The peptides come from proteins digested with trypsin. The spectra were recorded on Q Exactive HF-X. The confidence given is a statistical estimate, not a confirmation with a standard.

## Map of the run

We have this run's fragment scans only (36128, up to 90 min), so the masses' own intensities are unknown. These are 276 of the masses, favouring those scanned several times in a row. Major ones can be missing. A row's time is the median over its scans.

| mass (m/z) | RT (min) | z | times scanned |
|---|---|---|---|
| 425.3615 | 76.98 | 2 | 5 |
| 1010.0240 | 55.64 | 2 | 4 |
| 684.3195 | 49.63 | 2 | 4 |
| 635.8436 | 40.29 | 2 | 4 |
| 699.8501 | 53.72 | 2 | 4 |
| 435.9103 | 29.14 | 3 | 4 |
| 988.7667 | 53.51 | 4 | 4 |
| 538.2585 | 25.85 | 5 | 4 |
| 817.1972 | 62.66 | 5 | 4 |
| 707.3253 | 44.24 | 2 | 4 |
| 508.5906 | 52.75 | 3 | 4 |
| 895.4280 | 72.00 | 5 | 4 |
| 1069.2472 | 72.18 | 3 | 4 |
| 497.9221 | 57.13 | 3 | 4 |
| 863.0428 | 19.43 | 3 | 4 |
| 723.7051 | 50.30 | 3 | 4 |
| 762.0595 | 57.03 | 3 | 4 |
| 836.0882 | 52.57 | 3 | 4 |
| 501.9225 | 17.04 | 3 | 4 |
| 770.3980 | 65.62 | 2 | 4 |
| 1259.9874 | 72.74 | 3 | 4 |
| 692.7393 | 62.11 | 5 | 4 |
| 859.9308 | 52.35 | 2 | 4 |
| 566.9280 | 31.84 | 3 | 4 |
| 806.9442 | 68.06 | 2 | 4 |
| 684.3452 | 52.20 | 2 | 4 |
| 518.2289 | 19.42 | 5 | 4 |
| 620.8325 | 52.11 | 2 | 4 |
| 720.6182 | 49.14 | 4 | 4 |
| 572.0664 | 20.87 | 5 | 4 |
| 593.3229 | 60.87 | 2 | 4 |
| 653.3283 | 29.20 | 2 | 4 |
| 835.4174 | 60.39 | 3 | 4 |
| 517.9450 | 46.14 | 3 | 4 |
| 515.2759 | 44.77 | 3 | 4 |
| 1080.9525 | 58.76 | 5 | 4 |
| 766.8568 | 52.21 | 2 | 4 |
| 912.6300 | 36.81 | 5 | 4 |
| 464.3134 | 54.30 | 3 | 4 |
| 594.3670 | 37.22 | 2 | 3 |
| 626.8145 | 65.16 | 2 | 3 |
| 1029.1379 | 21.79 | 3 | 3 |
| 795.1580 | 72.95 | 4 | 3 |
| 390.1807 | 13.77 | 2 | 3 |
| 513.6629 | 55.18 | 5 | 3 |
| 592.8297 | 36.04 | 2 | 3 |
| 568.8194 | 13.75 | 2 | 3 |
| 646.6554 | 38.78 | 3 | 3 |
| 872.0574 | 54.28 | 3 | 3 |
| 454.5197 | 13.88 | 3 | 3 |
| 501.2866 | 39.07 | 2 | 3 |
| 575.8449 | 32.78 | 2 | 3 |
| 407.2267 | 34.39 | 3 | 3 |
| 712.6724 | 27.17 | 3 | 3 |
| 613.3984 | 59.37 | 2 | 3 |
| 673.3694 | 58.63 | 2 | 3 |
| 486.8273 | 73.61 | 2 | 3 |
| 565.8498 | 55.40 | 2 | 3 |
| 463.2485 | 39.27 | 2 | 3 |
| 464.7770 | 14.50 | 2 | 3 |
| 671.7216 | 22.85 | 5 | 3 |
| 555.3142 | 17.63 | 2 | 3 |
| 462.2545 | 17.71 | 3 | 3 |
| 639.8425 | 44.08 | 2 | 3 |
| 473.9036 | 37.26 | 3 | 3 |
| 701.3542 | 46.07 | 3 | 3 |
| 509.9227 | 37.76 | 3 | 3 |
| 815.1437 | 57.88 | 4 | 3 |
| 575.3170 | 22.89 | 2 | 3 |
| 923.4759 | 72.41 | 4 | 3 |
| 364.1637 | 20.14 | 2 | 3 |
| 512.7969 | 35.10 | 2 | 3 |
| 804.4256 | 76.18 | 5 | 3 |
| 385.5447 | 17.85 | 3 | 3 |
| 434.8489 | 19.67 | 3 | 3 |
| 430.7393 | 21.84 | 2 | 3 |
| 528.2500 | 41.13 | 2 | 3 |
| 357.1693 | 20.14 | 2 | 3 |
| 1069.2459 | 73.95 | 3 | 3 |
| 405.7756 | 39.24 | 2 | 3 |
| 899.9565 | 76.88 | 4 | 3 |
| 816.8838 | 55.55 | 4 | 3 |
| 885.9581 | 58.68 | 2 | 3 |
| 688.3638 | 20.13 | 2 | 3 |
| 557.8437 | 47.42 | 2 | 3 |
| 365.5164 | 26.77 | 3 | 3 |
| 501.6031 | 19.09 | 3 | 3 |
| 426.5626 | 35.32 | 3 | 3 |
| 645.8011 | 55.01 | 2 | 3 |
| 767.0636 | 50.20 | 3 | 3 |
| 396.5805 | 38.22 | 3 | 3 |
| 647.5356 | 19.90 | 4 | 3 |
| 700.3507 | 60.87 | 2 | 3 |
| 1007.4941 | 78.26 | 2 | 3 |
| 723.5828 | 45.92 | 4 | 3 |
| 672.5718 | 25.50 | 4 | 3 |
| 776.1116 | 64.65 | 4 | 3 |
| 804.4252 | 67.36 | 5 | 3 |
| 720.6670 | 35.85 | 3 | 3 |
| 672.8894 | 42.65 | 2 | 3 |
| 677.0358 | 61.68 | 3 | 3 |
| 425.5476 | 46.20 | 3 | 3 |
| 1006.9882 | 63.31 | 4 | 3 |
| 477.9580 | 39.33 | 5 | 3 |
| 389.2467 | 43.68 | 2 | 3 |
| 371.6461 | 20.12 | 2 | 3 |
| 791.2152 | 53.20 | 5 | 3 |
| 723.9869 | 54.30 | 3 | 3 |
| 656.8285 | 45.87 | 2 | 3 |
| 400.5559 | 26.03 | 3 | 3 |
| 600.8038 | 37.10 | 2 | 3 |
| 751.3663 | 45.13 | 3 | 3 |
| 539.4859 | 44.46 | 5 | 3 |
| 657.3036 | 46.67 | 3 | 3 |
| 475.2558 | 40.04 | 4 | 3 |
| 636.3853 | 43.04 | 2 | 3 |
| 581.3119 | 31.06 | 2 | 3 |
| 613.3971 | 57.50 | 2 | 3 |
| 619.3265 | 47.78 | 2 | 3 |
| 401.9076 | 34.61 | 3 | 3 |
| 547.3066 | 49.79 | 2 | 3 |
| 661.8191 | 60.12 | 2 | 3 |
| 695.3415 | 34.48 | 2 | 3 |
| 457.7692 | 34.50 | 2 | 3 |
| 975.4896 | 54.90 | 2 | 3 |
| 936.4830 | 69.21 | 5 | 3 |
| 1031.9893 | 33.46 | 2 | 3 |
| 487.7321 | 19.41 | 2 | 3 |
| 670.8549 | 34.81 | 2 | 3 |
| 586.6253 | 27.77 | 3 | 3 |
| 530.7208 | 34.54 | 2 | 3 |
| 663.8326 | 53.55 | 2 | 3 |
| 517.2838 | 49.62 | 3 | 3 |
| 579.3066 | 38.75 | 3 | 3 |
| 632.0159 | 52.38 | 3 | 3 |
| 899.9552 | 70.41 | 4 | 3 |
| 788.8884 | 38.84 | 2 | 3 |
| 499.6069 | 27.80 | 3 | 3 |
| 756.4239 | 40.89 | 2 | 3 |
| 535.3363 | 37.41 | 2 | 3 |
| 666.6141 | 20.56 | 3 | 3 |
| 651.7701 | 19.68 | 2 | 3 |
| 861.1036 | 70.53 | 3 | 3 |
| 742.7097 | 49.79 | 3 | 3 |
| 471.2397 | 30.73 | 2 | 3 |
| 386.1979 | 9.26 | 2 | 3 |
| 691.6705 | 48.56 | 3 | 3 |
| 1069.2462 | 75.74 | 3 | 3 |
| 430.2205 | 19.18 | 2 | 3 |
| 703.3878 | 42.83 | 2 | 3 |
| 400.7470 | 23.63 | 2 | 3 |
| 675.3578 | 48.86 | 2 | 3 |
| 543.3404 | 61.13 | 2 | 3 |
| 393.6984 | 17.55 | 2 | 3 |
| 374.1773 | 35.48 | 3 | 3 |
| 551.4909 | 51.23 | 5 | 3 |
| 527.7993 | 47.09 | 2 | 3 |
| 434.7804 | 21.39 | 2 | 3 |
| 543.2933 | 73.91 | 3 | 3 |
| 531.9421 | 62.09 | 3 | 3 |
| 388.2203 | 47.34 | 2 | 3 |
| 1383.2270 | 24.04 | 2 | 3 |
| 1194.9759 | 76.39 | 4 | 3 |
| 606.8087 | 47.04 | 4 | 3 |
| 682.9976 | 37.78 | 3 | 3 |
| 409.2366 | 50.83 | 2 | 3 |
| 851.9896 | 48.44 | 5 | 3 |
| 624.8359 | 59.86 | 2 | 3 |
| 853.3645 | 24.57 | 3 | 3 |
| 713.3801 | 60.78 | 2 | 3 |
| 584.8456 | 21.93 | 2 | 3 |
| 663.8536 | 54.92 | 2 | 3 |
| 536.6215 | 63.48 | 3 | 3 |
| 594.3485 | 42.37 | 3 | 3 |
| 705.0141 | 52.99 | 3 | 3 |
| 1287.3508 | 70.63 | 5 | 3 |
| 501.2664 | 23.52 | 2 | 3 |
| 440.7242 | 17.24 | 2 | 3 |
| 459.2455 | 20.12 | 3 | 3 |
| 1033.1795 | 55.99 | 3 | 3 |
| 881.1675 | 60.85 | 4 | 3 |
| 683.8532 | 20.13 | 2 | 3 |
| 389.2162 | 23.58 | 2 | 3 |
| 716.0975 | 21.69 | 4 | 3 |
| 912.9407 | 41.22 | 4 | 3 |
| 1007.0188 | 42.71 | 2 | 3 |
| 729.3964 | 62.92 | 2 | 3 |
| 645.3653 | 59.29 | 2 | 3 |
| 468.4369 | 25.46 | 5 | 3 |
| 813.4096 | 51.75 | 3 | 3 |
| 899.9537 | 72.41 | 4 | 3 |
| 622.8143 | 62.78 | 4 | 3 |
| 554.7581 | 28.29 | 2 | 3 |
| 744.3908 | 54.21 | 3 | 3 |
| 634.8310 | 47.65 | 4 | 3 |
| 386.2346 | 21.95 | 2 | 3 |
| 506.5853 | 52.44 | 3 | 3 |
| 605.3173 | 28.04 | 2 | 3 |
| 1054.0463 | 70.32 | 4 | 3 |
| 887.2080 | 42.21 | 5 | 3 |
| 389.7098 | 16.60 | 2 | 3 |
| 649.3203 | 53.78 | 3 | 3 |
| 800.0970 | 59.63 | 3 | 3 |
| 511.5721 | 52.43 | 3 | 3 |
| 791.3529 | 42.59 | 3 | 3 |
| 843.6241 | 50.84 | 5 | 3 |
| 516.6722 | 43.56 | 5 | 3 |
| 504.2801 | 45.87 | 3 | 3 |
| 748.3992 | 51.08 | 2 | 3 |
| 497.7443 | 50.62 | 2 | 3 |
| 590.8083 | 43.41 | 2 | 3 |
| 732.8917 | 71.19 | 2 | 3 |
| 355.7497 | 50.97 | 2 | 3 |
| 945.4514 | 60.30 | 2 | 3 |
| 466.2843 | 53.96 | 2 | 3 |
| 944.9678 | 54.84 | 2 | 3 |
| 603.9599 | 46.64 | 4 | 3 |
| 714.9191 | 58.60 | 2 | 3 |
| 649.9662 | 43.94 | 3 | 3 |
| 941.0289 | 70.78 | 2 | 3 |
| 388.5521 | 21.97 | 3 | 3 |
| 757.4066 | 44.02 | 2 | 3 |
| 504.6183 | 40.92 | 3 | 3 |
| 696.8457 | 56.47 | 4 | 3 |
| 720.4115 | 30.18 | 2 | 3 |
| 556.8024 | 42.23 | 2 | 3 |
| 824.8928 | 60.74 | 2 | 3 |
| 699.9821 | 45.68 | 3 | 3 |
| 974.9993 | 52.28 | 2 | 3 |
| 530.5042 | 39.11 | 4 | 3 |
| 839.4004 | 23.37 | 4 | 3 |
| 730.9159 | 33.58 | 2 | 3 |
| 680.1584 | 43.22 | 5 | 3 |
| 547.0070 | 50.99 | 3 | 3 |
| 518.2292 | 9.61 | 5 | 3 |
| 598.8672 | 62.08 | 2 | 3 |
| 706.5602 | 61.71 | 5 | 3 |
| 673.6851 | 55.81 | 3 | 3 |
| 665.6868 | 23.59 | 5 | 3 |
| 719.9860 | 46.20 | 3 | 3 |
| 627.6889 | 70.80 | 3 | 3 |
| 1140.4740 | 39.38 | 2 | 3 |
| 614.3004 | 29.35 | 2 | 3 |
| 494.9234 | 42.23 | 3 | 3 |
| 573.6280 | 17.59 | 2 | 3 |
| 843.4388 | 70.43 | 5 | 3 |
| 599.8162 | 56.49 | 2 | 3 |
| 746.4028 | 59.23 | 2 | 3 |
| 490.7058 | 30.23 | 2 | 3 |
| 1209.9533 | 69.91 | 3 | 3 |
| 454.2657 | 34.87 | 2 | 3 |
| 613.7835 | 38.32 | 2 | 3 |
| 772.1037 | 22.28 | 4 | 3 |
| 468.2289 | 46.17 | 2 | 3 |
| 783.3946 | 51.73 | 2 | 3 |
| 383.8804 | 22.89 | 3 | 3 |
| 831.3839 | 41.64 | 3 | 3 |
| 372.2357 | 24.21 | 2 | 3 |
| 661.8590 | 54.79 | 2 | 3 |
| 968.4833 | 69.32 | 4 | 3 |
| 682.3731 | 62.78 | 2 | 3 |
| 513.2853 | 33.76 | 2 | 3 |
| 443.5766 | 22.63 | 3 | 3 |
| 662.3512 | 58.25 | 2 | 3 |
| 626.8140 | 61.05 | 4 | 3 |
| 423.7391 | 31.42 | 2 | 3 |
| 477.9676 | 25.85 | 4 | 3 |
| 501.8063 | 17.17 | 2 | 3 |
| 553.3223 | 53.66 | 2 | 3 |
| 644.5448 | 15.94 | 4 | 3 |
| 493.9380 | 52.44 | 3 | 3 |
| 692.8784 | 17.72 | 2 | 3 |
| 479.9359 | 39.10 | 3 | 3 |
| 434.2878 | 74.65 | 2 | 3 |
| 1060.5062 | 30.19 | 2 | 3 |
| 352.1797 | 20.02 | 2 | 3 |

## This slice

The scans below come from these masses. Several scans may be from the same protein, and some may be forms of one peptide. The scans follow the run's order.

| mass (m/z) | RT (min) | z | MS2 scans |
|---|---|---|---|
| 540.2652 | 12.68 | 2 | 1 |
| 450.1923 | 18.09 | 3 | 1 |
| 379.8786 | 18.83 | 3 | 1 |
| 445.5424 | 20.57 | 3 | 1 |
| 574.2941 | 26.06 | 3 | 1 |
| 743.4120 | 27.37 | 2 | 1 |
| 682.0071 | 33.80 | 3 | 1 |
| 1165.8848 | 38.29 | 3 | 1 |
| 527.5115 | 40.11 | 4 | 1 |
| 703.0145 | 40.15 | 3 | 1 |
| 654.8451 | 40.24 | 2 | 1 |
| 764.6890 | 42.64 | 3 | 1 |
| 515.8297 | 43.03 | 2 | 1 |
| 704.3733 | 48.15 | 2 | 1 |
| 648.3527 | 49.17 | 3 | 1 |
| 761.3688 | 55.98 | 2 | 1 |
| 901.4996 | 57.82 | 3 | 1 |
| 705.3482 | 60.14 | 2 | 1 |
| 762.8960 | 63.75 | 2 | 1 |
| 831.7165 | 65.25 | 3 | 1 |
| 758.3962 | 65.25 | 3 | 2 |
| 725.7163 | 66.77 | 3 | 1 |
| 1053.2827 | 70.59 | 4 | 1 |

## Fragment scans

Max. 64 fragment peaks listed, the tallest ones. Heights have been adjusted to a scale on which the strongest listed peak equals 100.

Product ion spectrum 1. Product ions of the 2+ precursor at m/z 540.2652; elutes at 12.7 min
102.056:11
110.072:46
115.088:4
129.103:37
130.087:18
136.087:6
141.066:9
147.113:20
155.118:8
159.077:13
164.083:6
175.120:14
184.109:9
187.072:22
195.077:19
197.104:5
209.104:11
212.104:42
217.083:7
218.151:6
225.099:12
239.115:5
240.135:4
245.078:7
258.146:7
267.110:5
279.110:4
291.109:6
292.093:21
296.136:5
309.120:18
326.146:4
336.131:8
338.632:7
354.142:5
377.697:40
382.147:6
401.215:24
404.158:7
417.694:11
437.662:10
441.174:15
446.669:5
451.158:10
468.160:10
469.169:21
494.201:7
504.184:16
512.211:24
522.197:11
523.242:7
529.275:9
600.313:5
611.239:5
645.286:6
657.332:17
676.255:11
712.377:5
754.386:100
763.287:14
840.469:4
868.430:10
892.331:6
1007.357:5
What each peak is: y1 +R 175.120 | y3 +PE 401.215 | y4 +Q 529.275 | y5 +A 600.313 | y6 +G 657.332 | y7 +P 754.386 | y7++ 377.697 | y8 +N 868.430 | b2 +NP 212.104 | b3 +N 326.146 | b2-NH3 195.077 | b3-NH3 309.120 | a2 184.109 | imm(E) 102.056
Peptide: NPNPGAQPER
Match confidence: firm, 99%

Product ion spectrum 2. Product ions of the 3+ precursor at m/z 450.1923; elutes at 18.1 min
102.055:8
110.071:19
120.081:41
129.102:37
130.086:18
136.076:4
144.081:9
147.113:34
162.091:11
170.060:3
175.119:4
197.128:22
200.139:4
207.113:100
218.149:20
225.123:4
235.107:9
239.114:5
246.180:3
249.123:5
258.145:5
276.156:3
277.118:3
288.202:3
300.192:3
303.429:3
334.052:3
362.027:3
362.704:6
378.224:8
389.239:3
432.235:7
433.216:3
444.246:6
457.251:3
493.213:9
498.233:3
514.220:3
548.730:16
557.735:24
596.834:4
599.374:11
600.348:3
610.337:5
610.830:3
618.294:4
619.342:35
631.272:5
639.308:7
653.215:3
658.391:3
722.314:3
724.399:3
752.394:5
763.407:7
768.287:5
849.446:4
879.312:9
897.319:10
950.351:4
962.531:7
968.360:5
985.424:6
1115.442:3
What each peak is: y1 +K 147.113 | y2 +A 218.149 | y4 +PE 444.246 | y5 +R 600.348 | y6 +Y 763.407 | y7 +C[+119.0041] 985.424 | y7++ 493.213 | y8++ +E 557.735 | y9++ +F 631.272 | b2 +SF 235.107 | y1-H2O 129.102 | y1-NH3 130.086 | y2-H2O 200.139 | y8-H2O++ 548.730 | a2 207.113 | int FE-CO 249.123 | int FE 277.118 | imm(E) 102.055 | imm(F) 120.081 | imm(Y) 136.076
Peptide: SFEC[+119.0041]YRPEAK
Match confidence: good, 90%

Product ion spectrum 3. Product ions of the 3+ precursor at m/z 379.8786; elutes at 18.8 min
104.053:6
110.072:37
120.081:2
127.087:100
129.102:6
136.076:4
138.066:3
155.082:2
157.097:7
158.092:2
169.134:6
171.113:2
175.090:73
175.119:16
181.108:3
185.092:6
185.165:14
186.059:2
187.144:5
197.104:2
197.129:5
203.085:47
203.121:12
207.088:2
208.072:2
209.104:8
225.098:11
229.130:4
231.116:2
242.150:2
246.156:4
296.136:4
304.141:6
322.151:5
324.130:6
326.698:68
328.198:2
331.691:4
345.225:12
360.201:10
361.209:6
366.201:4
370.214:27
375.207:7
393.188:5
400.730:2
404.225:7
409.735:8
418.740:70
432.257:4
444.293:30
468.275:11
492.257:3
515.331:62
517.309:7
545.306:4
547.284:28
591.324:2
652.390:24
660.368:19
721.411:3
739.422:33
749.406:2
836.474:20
What each peak is: y1 +R 175.119 | y2 +A 246.156 | y3 +V 345.225 | y4 +V 444.293 | y5 +A 515.331 | y6 +H 652.390 | y6++ 326.698 | y7 +S 739.422 | y7++ 370.214 | y8 +P 836.474 | y8++ 418.740 | y9++ +V 468.275 | b2 +AM 203.085 | y1-NH3 158.092 | y2-NH3 229.130 | y3-NH3 328.198 | y7-H2O 721.411 | y7-H2O++ 361.209 | y8-H2O++ 409.735 | a2 175.090 | int PS-CO 157.097 | int VP-CO 169.134 | int AV 171.113 | int HA-CO 181.108 | int PS 185.092 | int SH-CO 197.104 | int VP 197.129 | int MV-CO 203.121 | int SH-H2O 207.088 | int HA 209.104 | int SH 225.098 | int MV 231.116 | int SHA 296.136 | int PSH-H2O 304.141 | int PSH 322.151 | int PSHA 393.188 | int PSHAV 492.257 | int PSHAVV 591.324 | imm(M) 104.053 | imm(H) 110.072
Peptide: AMVPSHAVVAR
Match confidence: firm, 99%

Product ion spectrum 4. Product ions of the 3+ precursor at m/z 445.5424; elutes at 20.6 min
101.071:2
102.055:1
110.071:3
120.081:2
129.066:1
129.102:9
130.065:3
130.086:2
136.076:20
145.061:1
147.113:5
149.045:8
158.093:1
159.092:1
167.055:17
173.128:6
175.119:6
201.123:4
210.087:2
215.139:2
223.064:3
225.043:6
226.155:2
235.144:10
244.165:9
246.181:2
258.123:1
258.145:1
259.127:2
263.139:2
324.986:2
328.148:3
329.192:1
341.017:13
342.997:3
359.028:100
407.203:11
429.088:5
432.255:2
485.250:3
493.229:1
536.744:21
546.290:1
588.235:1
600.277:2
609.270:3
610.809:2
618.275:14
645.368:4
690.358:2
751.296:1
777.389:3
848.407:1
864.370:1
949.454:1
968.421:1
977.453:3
What each peak is: y1 +R 175.119 | y3 +FY 485.250 | y4 +D 600.277 | y6++ +GR 407.203 | y8++ +GD 493.229 | y9++ +S 536.744 | y10++ +Y 618.275 | b2 +VY 263.139 | y1-NH3 158.093 | y8-NH3 968.421 | y10-H2O++ 609.270 | a2 235.144 | imm(F) 120.081 | imm(Y) 136.076
Peptide: VYSGDGRDFYR
Match confidence: firm, 99%

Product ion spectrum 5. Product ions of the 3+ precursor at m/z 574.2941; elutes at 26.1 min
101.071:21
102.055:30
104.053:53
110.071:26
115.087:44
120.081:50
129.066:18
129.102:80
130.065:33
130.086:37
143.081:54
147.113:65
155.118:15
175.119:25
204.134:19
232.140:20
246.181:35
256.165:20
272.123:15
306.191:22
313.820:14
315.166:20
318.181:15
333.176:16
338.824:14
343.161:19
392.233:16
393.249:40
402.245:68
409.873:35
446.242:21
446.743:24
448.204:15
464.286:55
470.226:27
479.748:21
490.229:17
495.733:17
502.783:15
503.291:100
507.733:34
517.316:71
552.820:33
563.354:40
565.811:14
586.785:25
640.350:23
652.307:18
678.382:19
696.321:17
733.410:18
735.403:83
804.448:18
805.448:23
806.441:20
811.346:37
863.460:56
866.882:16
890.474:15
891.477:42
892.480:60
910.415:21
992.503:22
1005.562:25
What each peak is: y1 +K 147.113 | y2 +G 204.134 | y3 +E 333.176 | y4 +D 448.204 | y6 +TF 696.321 | y7 +D 811.346 | y8 +V 910.415 | y1-H2O 129.102 | y1-NH3 130.086 | y3-H2O 315.166 | imm(E) 102.055 | imm(F) 120.081
Peptide: ARKPWTAVDTFDEGK
Match confidence: good, 90%

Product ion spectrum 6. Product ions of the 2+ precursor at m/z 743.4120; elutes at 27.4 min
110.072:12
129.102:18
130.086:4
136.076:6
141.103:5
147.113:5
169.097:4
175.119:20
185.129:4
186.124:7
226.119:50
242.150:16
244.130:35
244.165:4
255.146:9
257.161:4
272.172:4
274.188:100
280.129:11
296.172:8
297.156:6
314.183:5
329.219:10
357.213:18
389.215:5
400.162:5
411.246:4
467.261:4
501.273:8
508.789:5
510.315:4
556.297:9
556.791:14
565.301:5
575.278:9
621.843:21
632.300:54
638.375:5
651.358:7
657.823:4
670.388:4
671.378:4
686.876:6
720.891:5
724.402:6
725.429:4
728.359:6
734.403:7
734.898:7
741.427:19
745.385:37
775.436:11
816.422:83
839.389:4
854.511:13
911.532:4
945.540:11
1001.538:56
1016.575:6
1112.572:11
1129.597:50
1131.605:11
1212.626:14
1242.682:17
What each peak is: y1 +R 175.119 | y2 +V 274.188 | y3 +H 411.246 | y4 +V 510.315 | y5 +Q 638.375 | y6 +H 775.436 | y8 +GL 945.540 | y9 +A 1016.575 | y9++ 508.789 | y10 +D 1131.605 | y12++ +GL 651.358 | y13++ +A 686.876 | b2 +LA 185.129 | b3 +G 242.150 | y2-NH3 257.161 | precursor-NH3++ 734.898 | imm(H) 110.072
Peptide: LAGLDAGLHQVHVR
Match confidence: good, 90%

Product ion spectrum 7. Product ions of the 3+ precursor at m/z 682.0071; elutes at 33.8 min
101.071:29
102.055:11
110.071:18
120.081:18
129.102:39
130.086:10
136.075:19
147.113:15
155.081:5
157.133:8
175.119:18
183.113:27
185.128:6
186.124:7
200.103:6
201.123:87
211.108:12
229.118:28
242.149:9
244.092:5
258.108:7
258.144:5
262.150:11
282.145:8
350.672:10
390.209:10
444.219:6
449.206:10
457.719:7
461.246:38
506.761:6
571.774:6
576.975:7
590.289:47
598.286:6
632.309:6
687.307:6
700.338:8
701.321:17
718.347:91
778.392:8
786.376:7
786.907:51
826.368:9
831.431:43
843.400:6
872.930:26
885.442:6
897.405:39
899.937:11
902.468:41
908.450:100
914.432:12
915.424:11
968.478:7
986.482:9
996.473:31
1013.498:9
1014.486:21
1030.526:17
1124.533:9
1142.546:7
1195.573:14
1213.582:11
What each peak is: y1 +R 175.119 | y2 +S 262.150 | y3 +Q 390.209 | y4 +A 461.246 | y5 +E 590.289 | y6 +Q 718.347 | y7 +L 831.431 | y8 +A 902.468 | y9 +Q 1030.526 | y14++ 786.907 | y16++ +GD 872.930 | y17++ +A 908.450 | b2 +EV 229.118 | b9 915.424 | b10 +V 1014.486 | b11 +Q 1142.546 | b11++ 571.774 | b12 +A 1213.582 | y4-NH3 444.219 | y6-H2O 700.338 | y6-NH3 701.321 | y6-H2O++ 350.672 | y8-NH3 885.442 | y9-NH3 1013.498 | y9-H2O++ 506.761 | y14-NH3++ 778.392 | y17-NH3++ 899.937 | b2-H2O 211.108 | b3-H2O 282.145 | b8-H2O 826.368 | b9-H2O 897.405 | b9-H2O++ 449.206 | b10-H2O 996.473 | b11-H2O 1124.533 | b12-H2O 1195.573 | b12-H2O++ 598.286 | a1 102.055 | a2 201.123 | int AL-CO 157.133 | int AL 185.128 | int QA 200.103 | int LQ 242.149 | int AGD 244.092 | int QE 258.108 | imm(Q) 101.071
Peptide: EVAGDTRDAVQALQEAQSR
Match confidence: firm, 99%

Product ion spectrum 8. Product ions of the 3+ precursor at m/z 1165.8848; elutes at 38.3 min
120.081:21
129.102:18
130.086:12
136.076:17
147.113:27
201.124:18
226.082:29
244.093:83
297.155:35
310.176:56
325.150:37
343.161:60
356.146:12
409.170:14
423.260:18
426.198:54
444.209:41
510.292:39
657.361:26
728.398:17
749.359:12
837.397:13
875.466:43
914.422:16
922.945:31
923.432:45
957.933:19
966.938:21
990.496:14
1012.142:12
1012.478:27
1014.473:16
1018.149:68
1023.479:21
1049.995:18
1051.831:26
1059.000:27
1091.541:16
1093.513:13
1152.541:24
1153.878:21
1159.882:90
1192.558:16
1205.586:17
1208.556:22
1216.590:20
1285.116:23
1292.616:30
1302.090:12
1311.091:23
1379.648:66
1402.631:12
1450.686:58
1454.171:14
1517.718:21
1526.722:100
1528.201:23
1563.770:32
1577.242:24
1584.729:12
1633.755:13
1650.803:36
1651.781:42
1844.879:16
What each peak is: y1 +K 147.113 | y2 +Y 310.176 | y3 +L 423.260 | y4 +S 510.292 | y5 +F 657.361 | y6 +A 728.398 | y7 +F 875.466 | y8 +D 990.496 | y9 +T 1091.541 | y10 +N 1205.586 | y11 +S 1292.616 | y12 +S 1379.648 | y13 +A 1450.686 | y14 +L 1563.770 | y15 +S 1650.803 | y17 +GH 1844.879 | y17++ 922.945 | y22++ 1152.541 | y23++ +K 1216.590 | y24++ +H 1285.116 | y28++ 1526.722 | y29++ +T 1577.242 | y29+++ 1051.831 | b2 +EN 244.093 | b3 +V 343.161 | b4 +T 444.209 | b10 1192.558 | b18++ 966.938 | b19++ +L 1023.479 | b20++ +A 1059.000 | b25++ 1311.091 | y1-H2O 129.102 | y1-NH3 130.086 | y28-H2O++ 1517.718 | b2-H2O 226.082 | b3-H2O 325.150 | b4-H2O 426.198 | b15-H2O 1633.755 | b17-H2O++ 914.422 | b18-H2O++ 957.933 | b19-H2O++ 1014.473 | b20-H2O++ 1049.995 | b21-H2O++ 1093.513 | b25-H2O++ 1302.090 | b30-H2O++ 1584.729 | precursor-H2O+++ 1159.882 | int VT 201.124 | int PEE 356.146 | int PEEQHK 749.359 | imm(F) 120.081 | imm(Y) 136.076
Peptide: ENVTPEEQHKGTSVDGHSLASSNTDFAFSLYK
Match confidence: firm, 99%

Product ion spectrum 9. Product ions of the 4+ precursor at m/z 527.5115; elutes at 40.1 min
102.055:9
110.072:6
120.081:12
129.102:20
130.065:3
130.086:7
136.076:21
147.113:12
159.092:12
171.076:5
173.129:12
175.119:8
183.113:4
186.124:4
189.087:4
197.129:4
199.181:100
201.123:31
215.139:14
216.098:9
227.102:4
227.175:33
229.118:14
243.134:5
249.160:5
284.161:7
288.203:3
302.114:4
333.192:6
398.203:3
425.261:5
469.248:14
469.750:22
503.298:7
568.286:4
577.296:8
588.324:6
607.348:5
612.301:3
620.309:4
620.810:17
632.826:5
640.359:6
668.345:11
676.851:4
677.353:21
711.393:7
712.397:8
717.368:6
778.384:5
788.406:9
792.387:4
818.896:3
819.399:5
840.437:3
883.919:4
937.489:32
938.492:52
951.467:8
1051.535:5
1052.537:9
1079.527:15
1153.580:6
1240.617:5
What each peak is: y1 +R 175.119 | y2 +L 288.203 | y3 +H 425.261 | y4 +Y 588.324 | y5 +E 717.368 | y6 +A 788.406 | y7 +Y 951.467 | y9 +GA 1079.527 | y11++ +GK 632.826 | y12++ +A 668.345 | y14++ +DW 818.896 | b2 +VE 229.118 | a2 201.123 | imm(E) 102.055 | imm(H) 110.072 | imm(Y) 136.076 | imm(W) 159.092 | y14++ iso1 819.399
Peptide: VELEDWAGKGAYAEYHLR
Match confidence: firm, 99%
Likely also present: LILSTNPEAHGLWK, 3+, precursor 526.96. Ions: y1 147.113 | b2 227.175 | y2 333.192 | y4 503.298 | y5 640.359 | y6 711.393 | y7 840.437 | y8 937.489 | y9 1051.535

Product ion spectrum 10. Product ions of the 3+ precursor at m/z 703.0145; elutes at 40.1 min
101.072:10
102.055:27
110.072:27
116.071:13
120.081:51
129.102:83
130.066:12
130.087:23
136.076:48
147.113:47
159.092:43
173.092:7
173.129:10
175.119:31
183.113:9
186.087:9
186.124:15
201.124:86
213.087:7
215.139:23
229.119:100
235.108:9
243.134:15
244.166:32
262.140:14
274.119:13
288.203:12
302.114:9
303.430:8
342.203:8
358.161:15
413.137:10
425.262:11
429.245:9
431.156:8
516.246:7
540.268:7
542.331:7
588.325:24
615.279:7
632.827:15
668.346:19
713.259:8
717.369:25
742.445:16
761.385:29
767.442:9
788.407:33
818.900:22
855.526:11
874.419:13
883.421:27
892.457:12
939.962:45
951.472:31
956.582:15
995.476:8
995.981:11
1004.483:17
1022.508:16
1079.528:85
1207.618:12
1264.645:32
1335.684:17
Same neutral mass as scan 9, at another charge and at about the same time. Recurring here: that scan's y4, y5, y6, y7, y9, y11++, y12++ and y14++.
What each peak is: y1 +R 175.119 | y2 +L 288.203 | y3 +H 425.262 | y4 +Y 588.325 | y5 +E 717.369 | y6 +A 788.407 | y7 +Y 951.472 | y8 +A 1022.508 | y9 +G 1079.528 | y9++ 540.268 | y10 +K 1207.618 | y11 +G 1264.645 | y11++ 632.827 | y12 +A 1335.684 | y12++ 668.346 | y13++ +W 761.385 | y14++ +D 818.900 | y15++ +E 883.421 | y16++ +L 939.962 | y17++ +E 1004.483 | b2 +VE 229.119 | b3 +L 342.203 | y15-H2O++ 874.419 | y17-H2O++ 995.476 | a2 201.124 | int GK 186.124 | int EL-CO 215.139 | int AY 235.108 | int EL 243.134 | int DW-CO 274.119 | int DW 302.114 | int LED 358.161 | int EDW 431.156 | imm(E) 102.055 | imm(H) 110.072 | imm(Y) 136.076 | imm(W) 159.092 | y17-H2O++ iso1 995.981
Peptide: VELEDWAGKGAYAEYHLR
Match confidence: firm, 99%

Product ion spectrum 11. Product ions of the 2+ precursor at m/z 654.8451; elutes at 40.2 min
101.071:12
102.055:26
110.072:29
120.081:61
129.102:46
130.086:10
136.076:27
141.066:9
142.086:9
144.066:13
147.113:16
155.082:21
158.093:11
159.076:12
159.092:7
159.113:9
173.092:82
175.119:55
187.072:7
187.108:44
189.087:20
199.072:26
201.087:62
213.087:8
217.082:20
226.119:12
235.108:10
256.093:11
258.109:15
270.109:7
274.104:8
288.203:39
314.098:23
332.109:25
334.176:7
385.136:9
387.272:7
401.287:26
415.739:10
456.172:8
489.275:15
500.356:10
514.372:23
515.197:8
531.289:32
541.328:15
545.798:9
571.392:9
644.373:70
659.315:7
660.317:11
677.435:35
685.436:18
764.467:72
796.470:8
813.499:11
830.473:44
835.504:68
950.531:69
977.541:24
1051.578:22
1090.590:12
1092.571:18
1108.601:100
What each peak is: y1 +R 175.119 | y2 +I 288.203 | y3 +L 401.287 | y4 +I 514.372 | y5 +Y 677.435 | y6 +S 764.467 | y7 +A 835.504 | y8 +D 950.531 | y9 +T 1051.578 | y10 +G 1108.601 | b2 +AE 201.087 | b3 +G 258.109 | y1-NH3 158.093 | y10-H2O 1090.590 | y10-H2O++ 545.798 | b5-H2O 456.172 | a2 173.092 | int GT-H2O 141.066 | int GT 159.076 | int EG 187.072 | int TD-CO 189.087 | int TD-H2O 199.072 | int TD 217.082 | int GTD-H2O 256.093 | int GTD 274.104 | imm(E) 102.055 | imm(Y) 136.076
Peptide: AEGTDASYILIR
Match confidence: firm, 99%

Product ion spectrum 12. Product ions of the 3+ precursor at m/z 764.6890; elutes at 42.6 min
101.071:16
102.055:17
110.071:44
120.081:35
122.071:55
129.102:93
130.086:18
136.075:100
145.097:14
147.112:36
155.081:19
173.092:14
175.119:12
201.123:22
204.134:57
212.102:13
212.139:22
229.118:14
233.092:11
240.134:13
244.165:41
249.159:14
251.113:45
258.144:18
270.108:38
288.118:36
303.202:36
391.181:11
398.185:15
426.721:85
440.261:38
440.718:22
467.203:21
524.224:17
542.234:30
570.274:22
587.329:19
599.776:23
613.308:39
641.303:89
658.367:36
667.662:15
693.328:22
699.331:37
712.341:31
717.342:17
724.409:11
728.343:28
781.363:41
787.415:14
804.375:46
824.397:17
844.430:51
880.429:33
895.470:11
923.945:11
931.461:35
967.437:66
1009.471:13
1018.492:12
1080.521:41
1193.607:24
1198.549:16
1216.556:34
What each peak is: y1 +R 175.119 | y5 570.274 | y6 +F 717.342 | y7 +S 804.375 | y8 +Y 967.437 | y9 +I 1080.521 | y10 +I 1193.607 | y15++ 824.397 | b2 +AT 173.092 | b3 +D 288.118 | y6-H2O 699.331 | b2-H2O 155.081 | b3-H2O 270.108 | a2 145.097 | imm(E) 102.055 | imm(H) 110.071 | imm(F) 120.081 | imm(Y) 136.075
Peptide: ATDLDEGPNGEIIYSFGSHNR
Match confidence: firm, 99%

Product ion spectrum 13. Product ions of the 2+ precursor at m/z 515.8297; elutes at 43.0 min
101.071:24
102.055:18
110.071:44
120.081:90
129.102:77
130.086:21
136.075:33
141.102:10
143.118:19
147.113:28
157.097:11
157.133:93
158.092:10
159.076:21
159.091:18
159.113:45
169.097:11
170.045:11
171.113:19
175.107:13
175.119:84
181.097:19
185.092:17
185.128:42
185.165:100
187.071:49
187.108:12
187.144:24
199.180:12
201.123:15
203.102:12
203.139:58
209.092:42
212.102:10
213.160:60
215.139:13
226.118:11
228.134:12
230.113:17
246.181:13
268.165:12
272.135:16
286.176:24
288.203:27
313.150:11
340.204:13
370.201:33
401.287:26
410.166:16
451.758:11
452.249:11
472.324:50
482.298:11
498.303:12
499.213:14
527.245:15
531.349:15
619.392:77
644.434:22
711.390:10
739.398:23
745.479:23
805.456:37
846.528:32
What each peak is: y1 +K 147.113 | y2 +V 246.181 | y5 +TAL 531.349 | y6 +I 644.434 | y7 +T 745.479 | y8 +T 846.528 | b2 +AL 185.128 | b3 +T 286.176 | y1-H2O 129.102 | y1-NH3 130.086 | b3-H2O 268.165 | b5-H2O 482.298 | a2 157.133
Peptide: ALTTITALVK
Match confidence: firm, 99%
Likely also present: EPGEFALLR, 2+, precursor 516.28. Ions: y1 175.119 | y2 288.203 | y3 401.287 | y4 472.324 | y5 619.392 | y7 805.456

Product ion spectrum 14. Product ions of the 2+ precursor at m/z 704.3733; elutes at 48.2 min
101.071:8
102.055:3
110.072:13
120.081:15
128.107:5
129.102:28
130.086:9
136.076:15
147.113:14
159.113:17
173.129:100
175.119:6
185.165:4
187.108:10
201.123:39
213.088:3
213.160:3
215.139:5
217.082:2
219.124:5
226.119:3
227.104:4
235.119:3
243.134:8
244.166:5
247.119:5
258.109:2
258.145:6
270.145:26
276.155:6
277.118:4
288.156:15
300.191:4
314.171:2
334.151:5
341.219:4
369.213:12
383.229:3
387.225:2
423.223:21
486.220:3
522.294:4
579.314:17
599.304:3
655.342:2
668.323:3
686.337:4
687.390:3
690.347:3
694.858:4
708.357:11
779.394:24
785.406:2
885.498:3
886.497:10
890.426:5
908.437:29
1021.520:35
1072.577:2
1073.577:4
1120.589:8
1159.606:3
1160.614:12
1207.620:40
What each peak is: y1 +K 147.113 | y2 +E 276.155 | y3 +F 423.223 | y4 +V 522.294 | y5 +G 579.314 | y6 +E 708.357 | y7 +A 779.394 | y8 +E 908.437 | y9 +L 1021.520 | y10 +V 1120.589 | y11 +S 1207.620 | b2 +TV 201.123 | b3 +S 288.156 | b4 +V 387.225 | y1-H2O 129.102 | y1-NH3 130.086 | y2-H2O 258.145 | y6-H2O 690.347 | y8-H2O 890.426 | b3-H2O 270.145 | b4-H2O 369.213 | a2 173.129 | int VS-CO 159.113 | int VL-CO 185.165 | int VS 187.108 | int VL 213.160 | int LE-CO 215.139 | int LE 243.134 | int AEG 258.109 | int FE 277.118 | int SVL 300.191 | int LEA 314.171 | imm(E) 102.055 | imm(F) 120.081
Peptide: TVSVLEAEGVFEK
Match confidence: firm, 99%

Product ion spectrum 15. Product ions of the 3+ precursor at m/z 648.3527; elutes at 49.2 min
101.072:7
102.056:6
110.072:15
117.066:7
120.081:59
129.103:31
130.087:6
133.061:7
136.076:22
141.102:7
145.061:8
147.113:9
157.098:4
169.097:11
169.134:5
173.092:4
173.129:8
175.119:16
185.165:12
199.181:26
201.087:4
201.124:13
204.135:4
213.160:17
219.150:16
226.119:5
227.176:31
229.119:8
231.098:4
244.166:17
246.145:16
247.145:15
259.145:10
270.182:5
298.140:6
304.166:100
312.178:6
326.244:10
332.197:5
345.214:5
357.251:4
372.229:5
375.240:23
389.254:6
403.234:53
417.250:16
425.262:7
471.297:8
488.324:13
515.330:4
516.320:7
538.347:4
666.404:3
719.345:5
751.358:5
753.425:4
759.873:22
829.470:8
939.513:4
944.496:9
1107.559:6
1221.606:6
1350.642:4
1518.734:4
What each peak is: y1 +R 175.119 | y2 +H 312.178 | y3 +L 425.262 | y4 +I 538.347 | y5 +Q 666.404 | y6 +Y 829.470 | y7 +D 944.496 | y8 +Y 1107.559 | y9 +N 1221.606 | y10 +E 1350.642 | y12 +PA 1518.734 | y12++ 759.873 | b2 +IL 227.176 | b3 +V 326.244 | y12-NH3++ 751.358 | a2 199.181 | int PAE 298.140 | imm(Q) 101.072 | imm(E) 102.056 | imm(H) 110.072 | imm(Y) 136.076
Peptide: ILVVPAENYDYQILHR
Match confidence: firm, 99%

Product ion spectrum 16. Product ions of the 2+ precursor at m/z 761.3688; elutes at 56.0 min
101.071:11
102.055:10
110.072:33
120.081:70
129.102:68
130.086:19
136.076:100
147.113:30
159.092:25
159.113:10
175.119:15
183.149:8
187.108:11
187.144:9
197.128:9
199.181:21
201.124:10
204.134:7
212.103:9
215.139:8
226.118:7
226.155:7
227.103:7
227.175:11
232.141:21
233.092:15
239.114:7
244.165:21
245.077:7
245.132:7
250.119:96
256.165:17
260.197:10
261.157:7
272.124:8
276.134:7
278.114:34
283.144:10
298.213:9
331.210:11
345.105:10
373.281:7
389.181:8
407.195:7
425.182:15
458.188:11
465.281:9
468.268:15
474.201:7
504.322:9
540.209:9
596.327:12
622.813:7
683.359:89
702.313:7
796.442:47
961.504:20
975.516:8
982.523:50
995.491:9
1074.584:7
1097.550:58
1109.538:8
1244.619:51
What each peak is: y1 +R 175.119 | y2 +G 232.141 | y3 +V 331.210 | y4 +H 468.268 | y5 +Q 596.327 | y6 +S 683.359 | y7 +I 796.442 | y8 +W 982.523 | y9 +D 1097.550 | y10 +F 1244.619 | y10++ 622.813 | b2 +NY 278.114 | b3 +F 425.182 | b4 +D 540.209 | a2 250.119 | int IS 201.124 | imm(Q) 101.071 | imm(H) 110.072 | imm(F) 120.081 | imm(Y) 136.076 | imm(W) 159.092
Peptide: NYFDWISQHVGR
Match confidence: firm, 99%

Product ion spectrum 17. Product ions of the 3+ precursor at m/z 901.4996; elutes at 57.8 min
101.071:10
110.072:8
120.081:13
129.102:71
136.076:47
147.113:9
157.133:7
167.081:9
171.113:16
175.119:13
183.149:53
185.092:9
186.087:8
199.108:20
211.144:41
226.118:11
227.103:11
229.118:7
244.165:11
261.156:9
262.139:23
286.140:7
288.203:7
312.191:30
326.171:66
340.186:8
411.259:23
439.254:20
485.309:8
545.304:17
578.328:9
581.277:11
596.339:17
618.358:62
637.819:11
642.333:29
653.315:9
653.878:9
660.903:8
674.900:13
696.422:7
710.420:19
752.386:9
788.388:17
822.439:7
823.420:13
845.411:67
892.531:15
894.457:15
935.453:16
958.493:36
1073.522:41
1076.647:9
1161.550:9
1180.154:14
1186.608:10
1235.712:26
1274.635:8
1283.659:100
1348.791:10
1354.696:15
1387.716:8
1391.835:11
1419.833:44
What each peak is: y1 +R 175.119 | y2 +I 288.203 | y4 +QE 545.304 | y7 +GAD 788.388 | y8 +G 845.411 | y9 +I 958.493 | y10 +D 1073.522 | y11 +L 1186.608 | y12 +P 1283.659 | y12++ 642.333 | y13 +A 1354.696 | y22++ 1180.154 | b11 1235.712 | b11++ 618.358 | b12 +I 1348.791 | b12++ 674.900 | b13 +A 1419.833 | b13++ 710.420 | a13 1391.835 | int PS-H2O 167.081 | int IG 171.113 | int LP-CO 183.149 | int PS 185.092 | int GGA 186.087 | int LP 211.144 | int LD 229.118 | int DIG 286.140 | int PLD 326.171 | int PILD 439.254 | imm(Q) 101.071
Peptide: TNKPSRLPILDIAPLDIGGADQEIR
Match confidence: firm, 99%

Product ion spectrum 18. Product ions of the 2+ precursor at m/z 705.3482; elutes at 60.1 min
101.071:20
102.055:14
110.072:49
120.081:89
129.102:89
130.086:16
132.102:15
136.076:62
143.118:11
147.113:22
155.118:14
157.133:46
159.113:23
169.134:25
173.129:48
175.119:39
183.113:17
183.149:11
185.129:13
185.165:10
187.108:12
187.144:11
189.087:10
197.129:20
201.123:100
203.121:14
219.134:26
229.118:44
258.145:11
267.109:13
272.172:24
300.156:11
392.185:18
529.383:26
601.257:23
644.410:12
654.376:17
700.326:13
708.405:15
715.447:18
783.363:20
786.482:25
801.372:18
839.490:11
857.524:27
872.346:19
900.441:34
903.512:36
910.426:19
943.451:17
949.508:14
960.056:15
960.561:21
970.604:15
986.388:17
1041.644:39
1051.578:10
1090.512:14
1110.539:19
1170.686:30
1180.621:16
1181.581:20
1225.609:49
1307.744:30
What each peak is: y1 +L 132.102 | y2 +S 219.134 | y8 910.426 | y10 +SL 1110.539 | y11 +A 1181.581 | b2 +DL 229.118 | b3 +A 300.156 | b9 943.451 | b10 +F 1090.512 | a2 201.123 | int SLG 258.145 | imm(F) 120.081
Peptide: DLASLGRDDFTSL
Match confidence: good, 85%
Alternatives: none of these - speculative, 15%

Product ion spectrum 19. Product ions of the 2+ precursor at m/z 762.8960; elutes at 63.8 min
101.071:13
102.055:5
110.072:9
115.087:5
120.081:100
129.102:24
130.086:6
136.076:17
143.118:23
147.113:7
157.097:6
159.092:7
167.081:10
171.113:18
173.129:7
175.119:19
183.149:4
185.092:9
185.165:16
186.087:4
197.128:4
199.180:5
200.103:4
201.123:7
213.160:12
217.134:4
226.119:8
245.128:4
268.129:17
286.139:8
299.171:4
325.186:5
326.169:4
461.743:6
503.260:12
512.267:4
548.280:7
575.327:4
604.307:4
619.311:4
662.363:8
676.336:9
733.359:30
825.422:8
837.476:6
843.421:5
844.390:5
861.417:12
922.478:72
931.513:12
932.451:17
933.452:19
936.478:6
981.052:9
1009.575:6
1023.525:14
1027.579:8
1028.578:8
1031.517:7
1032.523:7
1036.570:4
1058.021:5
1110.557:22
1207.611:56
What each peak is: y1 +R 175.119 | y4 +TWL 575.327 | y5 +S 662.363 | y6 +Y 825.422 | y7 +P 922.478 | y7++ 461.743 | y8 +T 1023.525 | y8++ 512.267 | y9 +S 1110.557 | y10 +P 1207.611 | y10++ 604.307 | b2 +GL 171.113 | y8-H2O++ 503.260 | b9-H2O 932.451 | a2 143.118 | int PS-CO 157.097 | int PS-H2O 167.081 | int PS 185.092 | int FP-CO 217.134 | int FP 245.128 | int PST-H2O 268.129 | int PST 286.139 | imm(F) 120.081 | imm(Y) 136.076 | imm(W) 159.092 | b9-H2O iso1 933.452
Peptide: GLFPSTPYSTWLR
Match confidence: firm, 99%
Likely also present: VLSSLQTIQGLLVAQGGASSQAR, 3+, precursor 762.10. Ions: b2 213.160 | y5 548.280 | y7 676.336 | y8 733.359 | y9 861.417 | b10 1027.579 | y11 1031.517

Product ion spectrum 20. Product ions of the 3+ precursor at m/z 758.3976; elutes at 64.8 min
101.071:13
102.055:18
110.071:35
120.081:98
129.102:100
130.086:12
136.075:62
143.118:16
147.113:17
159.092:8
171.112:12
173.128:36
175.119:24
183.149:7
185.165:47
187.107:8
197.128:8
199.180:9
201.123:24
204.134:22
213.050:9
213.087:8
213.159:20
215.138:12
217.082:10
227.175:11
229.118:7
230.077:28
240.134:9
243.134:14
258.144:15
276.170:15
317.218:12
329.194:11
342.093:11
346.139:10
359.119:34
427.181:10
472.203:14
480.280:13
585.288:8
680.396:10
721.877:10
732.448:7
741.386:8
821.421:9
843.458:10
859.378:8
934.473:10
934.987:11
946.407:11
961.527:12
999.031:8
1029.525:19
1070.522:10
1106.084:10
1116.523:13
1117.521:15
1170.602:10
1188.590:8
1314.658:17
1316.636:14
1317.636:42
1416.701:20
What each peak is: y1 +K 147.113 | y2 +G 204.134 | y3 +I 317.218 | y4 +Y 480.280 | y6 +SL 680.396 | y7 +Y 843.458 | y9 +GE 1029.525 | y12 +N[+0.9840]GI 1314.658 | y13++ +K 721.877 | b2 +DN 230.077 | b3 +E 359.119 | b4 +L 472.203 | b5 +L 585.288 | y1-H2O 129.102 | y1-NH3 130.086 | y2-NH3 187.107 | b2-NH3 213.050 | b3-NH3 342.093 | imm(E) 102.055 | imm(F) 120.081 | imm(Y) 136.075
Peptide: DNELLVFKN[+0.9840]GIGEYSLYIGK
Match confidence: good, 95%

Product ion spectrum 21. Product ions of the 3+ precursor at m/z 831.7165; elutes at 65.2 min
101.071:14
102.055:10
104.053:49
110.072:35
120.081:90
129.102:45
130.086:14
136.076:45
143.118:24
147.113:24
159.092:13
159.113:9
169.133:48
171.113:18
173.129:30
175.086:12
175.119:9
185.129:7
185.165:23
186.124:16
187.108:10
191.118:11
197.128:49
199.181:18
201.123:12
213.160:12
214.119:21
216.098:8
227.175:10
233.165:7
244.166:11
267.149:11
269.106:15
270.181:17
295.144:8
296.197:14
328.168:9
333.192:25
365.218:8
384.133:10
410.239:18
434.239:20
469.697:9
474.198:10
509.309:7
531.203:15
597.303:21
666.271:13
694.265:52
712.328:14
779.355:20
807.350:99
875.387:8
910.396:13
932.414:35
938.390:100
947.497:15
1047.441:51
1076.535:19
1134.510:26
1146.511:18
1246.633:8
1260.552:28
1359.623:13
What each peak is: y1 +K 147.113 | y2 +W 333.192 | y3 +T 434.239 | y4 +Y 597.303 | y5 +D 712.328 | y6 +Y 875.387 | y7 +G 932.414 | y8 +D 1047.441 | y9 +V 1146.511 | y10 +N 1260.552 | y11 +V 1359.623 | b2 +HM 269.106 | b3 +D 384.133 | b4 +F 531.203 | b5 +Y 694.265 | b6 +I 807.350 | b7 +M 938.390 | b7++ 469.697 | b9 +PV 1134.510 | y1-H2O 129.102 | y1-NH3 130.086 | a5 666.271 | a6 779.355 | a7 910.396 | int PV-CO 169.133 | int VN-CO 186.124 | int PV 197.128 | int VN 214.119 | int PVV 296.197 | int MPV 328.168 | int PVVN 410.239 | int PVVNV 509.309 | imm(M) 104.053 | imm(H) 110.072 | imm(F) 120.081 | imm(Y) 136.076 | imm(W) 159.092
Peptide: HMDFYIMPVVNVDGYDYTWK
Match confidence: firm, 99%

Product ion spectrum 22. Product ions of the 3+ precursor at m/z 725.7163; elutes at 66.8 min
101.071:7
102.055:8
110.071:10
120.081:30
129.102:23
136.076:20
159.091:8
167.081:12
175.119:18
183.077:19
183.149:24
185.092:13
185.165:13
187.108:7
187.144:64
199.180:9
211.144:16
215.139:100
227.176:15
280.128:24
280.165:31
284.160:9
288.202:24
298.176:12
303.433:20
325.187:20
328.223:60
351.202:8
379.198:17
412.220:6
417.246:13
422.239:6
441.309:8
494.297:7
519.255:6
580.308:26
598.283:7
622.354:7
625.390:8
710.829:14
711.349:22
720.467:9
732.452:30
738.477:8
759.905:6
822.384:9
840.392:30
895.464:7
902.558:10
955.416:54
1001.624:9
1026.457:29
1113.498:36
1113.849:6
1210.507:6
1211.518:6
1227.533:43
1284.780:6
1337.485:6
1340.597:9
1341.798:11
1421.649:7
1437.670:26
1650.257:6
What each peak is: y1 +R 175.119 | y2 +L 288.202 | y3 +E 417.246 | y4 +Y 580.308 | y5 +M 711.349 | y6 +E 840.392 | y7 +D 955.416 | y8 +A 1026.457 | y9 +S 1113.498 | y10 +N 1227.533 | y12 +PL 1437.670 | b2 +TL 215.139 | b3 +I 328.223 | b4 +L 441.309 | b6 +PS 625.390 | b7 +L 738.477 | y6-H2O 822.384 | y10-NH3 1210.507 | y12-NH3++ 710.829 | b7-H2O 720.467 | a2 187.144 | int PS-H2O 167.081 | int LP-CO 183.149 | int PS 185.092 | int LI-CO 199.180 | int LP 211.144 | int LI 227.176 | int LPS-H2O 280.165 | int LPS 298.176 | int PLN 325.187 | int PLNS 412.220 | int PLNSAD 598.283 | int PSLPLN 622.354 | imm(E) 102.055 | imm(Y) 136.076 | y10-NH3 iso1 1211.518
Peptide: TLILPSLPLNSADEMYELR
Match confidence: firm, 99%

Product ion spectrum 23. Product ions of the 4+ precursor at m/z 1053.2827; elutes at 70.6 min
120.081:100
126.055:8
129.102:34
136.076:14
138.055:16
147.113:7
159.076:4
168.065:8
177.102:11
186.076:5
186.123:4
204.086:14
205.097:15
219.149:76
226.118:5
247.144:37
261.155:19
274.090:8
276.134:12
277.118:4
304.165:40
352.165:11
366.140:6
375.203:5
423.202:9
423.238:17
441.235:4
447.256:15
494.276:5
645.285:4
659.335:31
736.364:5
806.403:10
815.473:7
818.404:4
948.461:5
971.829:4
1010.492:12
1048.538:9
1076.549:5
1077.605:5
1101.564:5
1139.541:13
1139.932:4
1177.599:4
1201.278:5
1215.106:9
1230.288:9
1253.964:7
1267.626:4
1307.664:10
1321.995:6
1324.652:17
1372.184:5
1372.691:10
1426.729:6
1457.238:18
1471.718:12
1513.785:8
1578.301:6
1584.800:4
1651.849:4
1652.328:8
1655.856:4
What each peak is: y1 +K 147.113 | y2 +N 261.155 | y4 +SV 447.256 | y6 +PD 659.335 | y7 +F 806.403 | y9 +GF 1010.492 | y10 +E 1139.541 | y11 +K 1267.626 | y12 +G 1324.652 | y13 +F 1471.718 | y13++ 736.364 | y14 +L 1584.800 | y15 +A 1655.856 | y19++ 1048.538 | y22++ +GFE 1215.106 | y24++ +GK 1307.664 | y25++ +E 1372.184 | y27++ +GL 1457.238 | y27+++ 971.829 | y28++ +I 1513.785 | y29++ +E 1578.301 | y30++ +F 1651.849 | y30+++ 1101.564 | y32+++ +DL 1177.599 | y33+++ +A 1201.278 | y34+++ +S 1230.288 | y35+++ +A 1253.964 | y37+++ +GF 1321.995 | b2 +VF 247.144 | b3 +G 304.165 | y1-H2O 129.102 | a2 219.149 | int AS 159.076 | int FG-CO 177.102 | int GK 186.123 | int FG 205.097 | int GFA 276.134 | int FE 277.118 | int FGF 352.165 | int FGFA 423.202 | int EPTL 441.235 | imm(F) 120.081 | y25++ iso1 1372.691
Peptide: VFGFASADLFEIGLEGKGFEPTLEALFGKEGFFPDSVNK
Match confidence: firm, 99%

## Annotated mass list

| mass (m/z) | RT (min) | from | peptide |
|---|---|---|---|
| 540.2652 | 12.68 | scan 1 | NPNPGAQPER |
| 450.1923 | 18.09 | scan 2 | SFEC[+119.0041]YRPEAK |
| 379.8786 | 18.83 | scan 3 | AMVPSHAVVAR |
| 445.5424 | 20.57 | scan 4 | VYSGDGRDFYR |
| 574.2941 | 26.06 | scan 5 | ARKPWTAVDTFDEGK |
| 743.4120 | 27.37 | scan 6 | LAGLDAGLHQVHVR |
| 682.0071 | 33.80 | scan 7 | EVAGDTRDAVQALQEAQSR |
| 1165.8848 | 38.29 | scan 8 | ENVTPEEQHKGTSVDGHSLASSNTDFAFSLYK |
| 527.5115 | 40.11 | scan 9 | VELEDWAGKGAYAEYHLR |
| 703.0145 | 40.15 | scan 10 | VELEDWAGKGAYAEYHLR |
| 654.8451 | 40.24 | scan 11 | AEGTDASYILIR |
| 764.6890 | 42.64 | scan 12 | ATDLDEGPNGEIIYSFGSHNR |
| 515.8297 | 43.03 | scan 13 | ALTTITALVK |
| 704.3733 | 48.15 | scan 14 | TVSVLEAEGVFEK |
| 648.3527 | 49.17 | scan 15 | ILVVPAENYDYQILHR |
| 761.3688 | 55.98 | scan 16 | NYFDWISQHVGR |
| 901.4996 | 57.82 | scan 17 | TNKPSRLPILDIAPLDIGGADQEIR |
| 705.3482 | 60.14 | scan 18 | DLASLGRDDFTSL |
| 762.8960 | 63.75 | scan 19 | GLFPSTPYSTWLR |
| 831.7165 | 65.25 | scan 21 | HMDFYIMPVVNVDGYDYTWK |
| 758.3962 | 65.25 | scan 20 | DNELLVFKN[+0.9840]GIGEYSLYIGK |
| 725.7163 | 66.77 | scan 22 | TLILPSLPLNSADEMYELR |
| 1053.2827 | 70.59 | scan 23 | VFGFASADLFEIGLEGKGFEPTLEALFGKEGFFPDSVNK |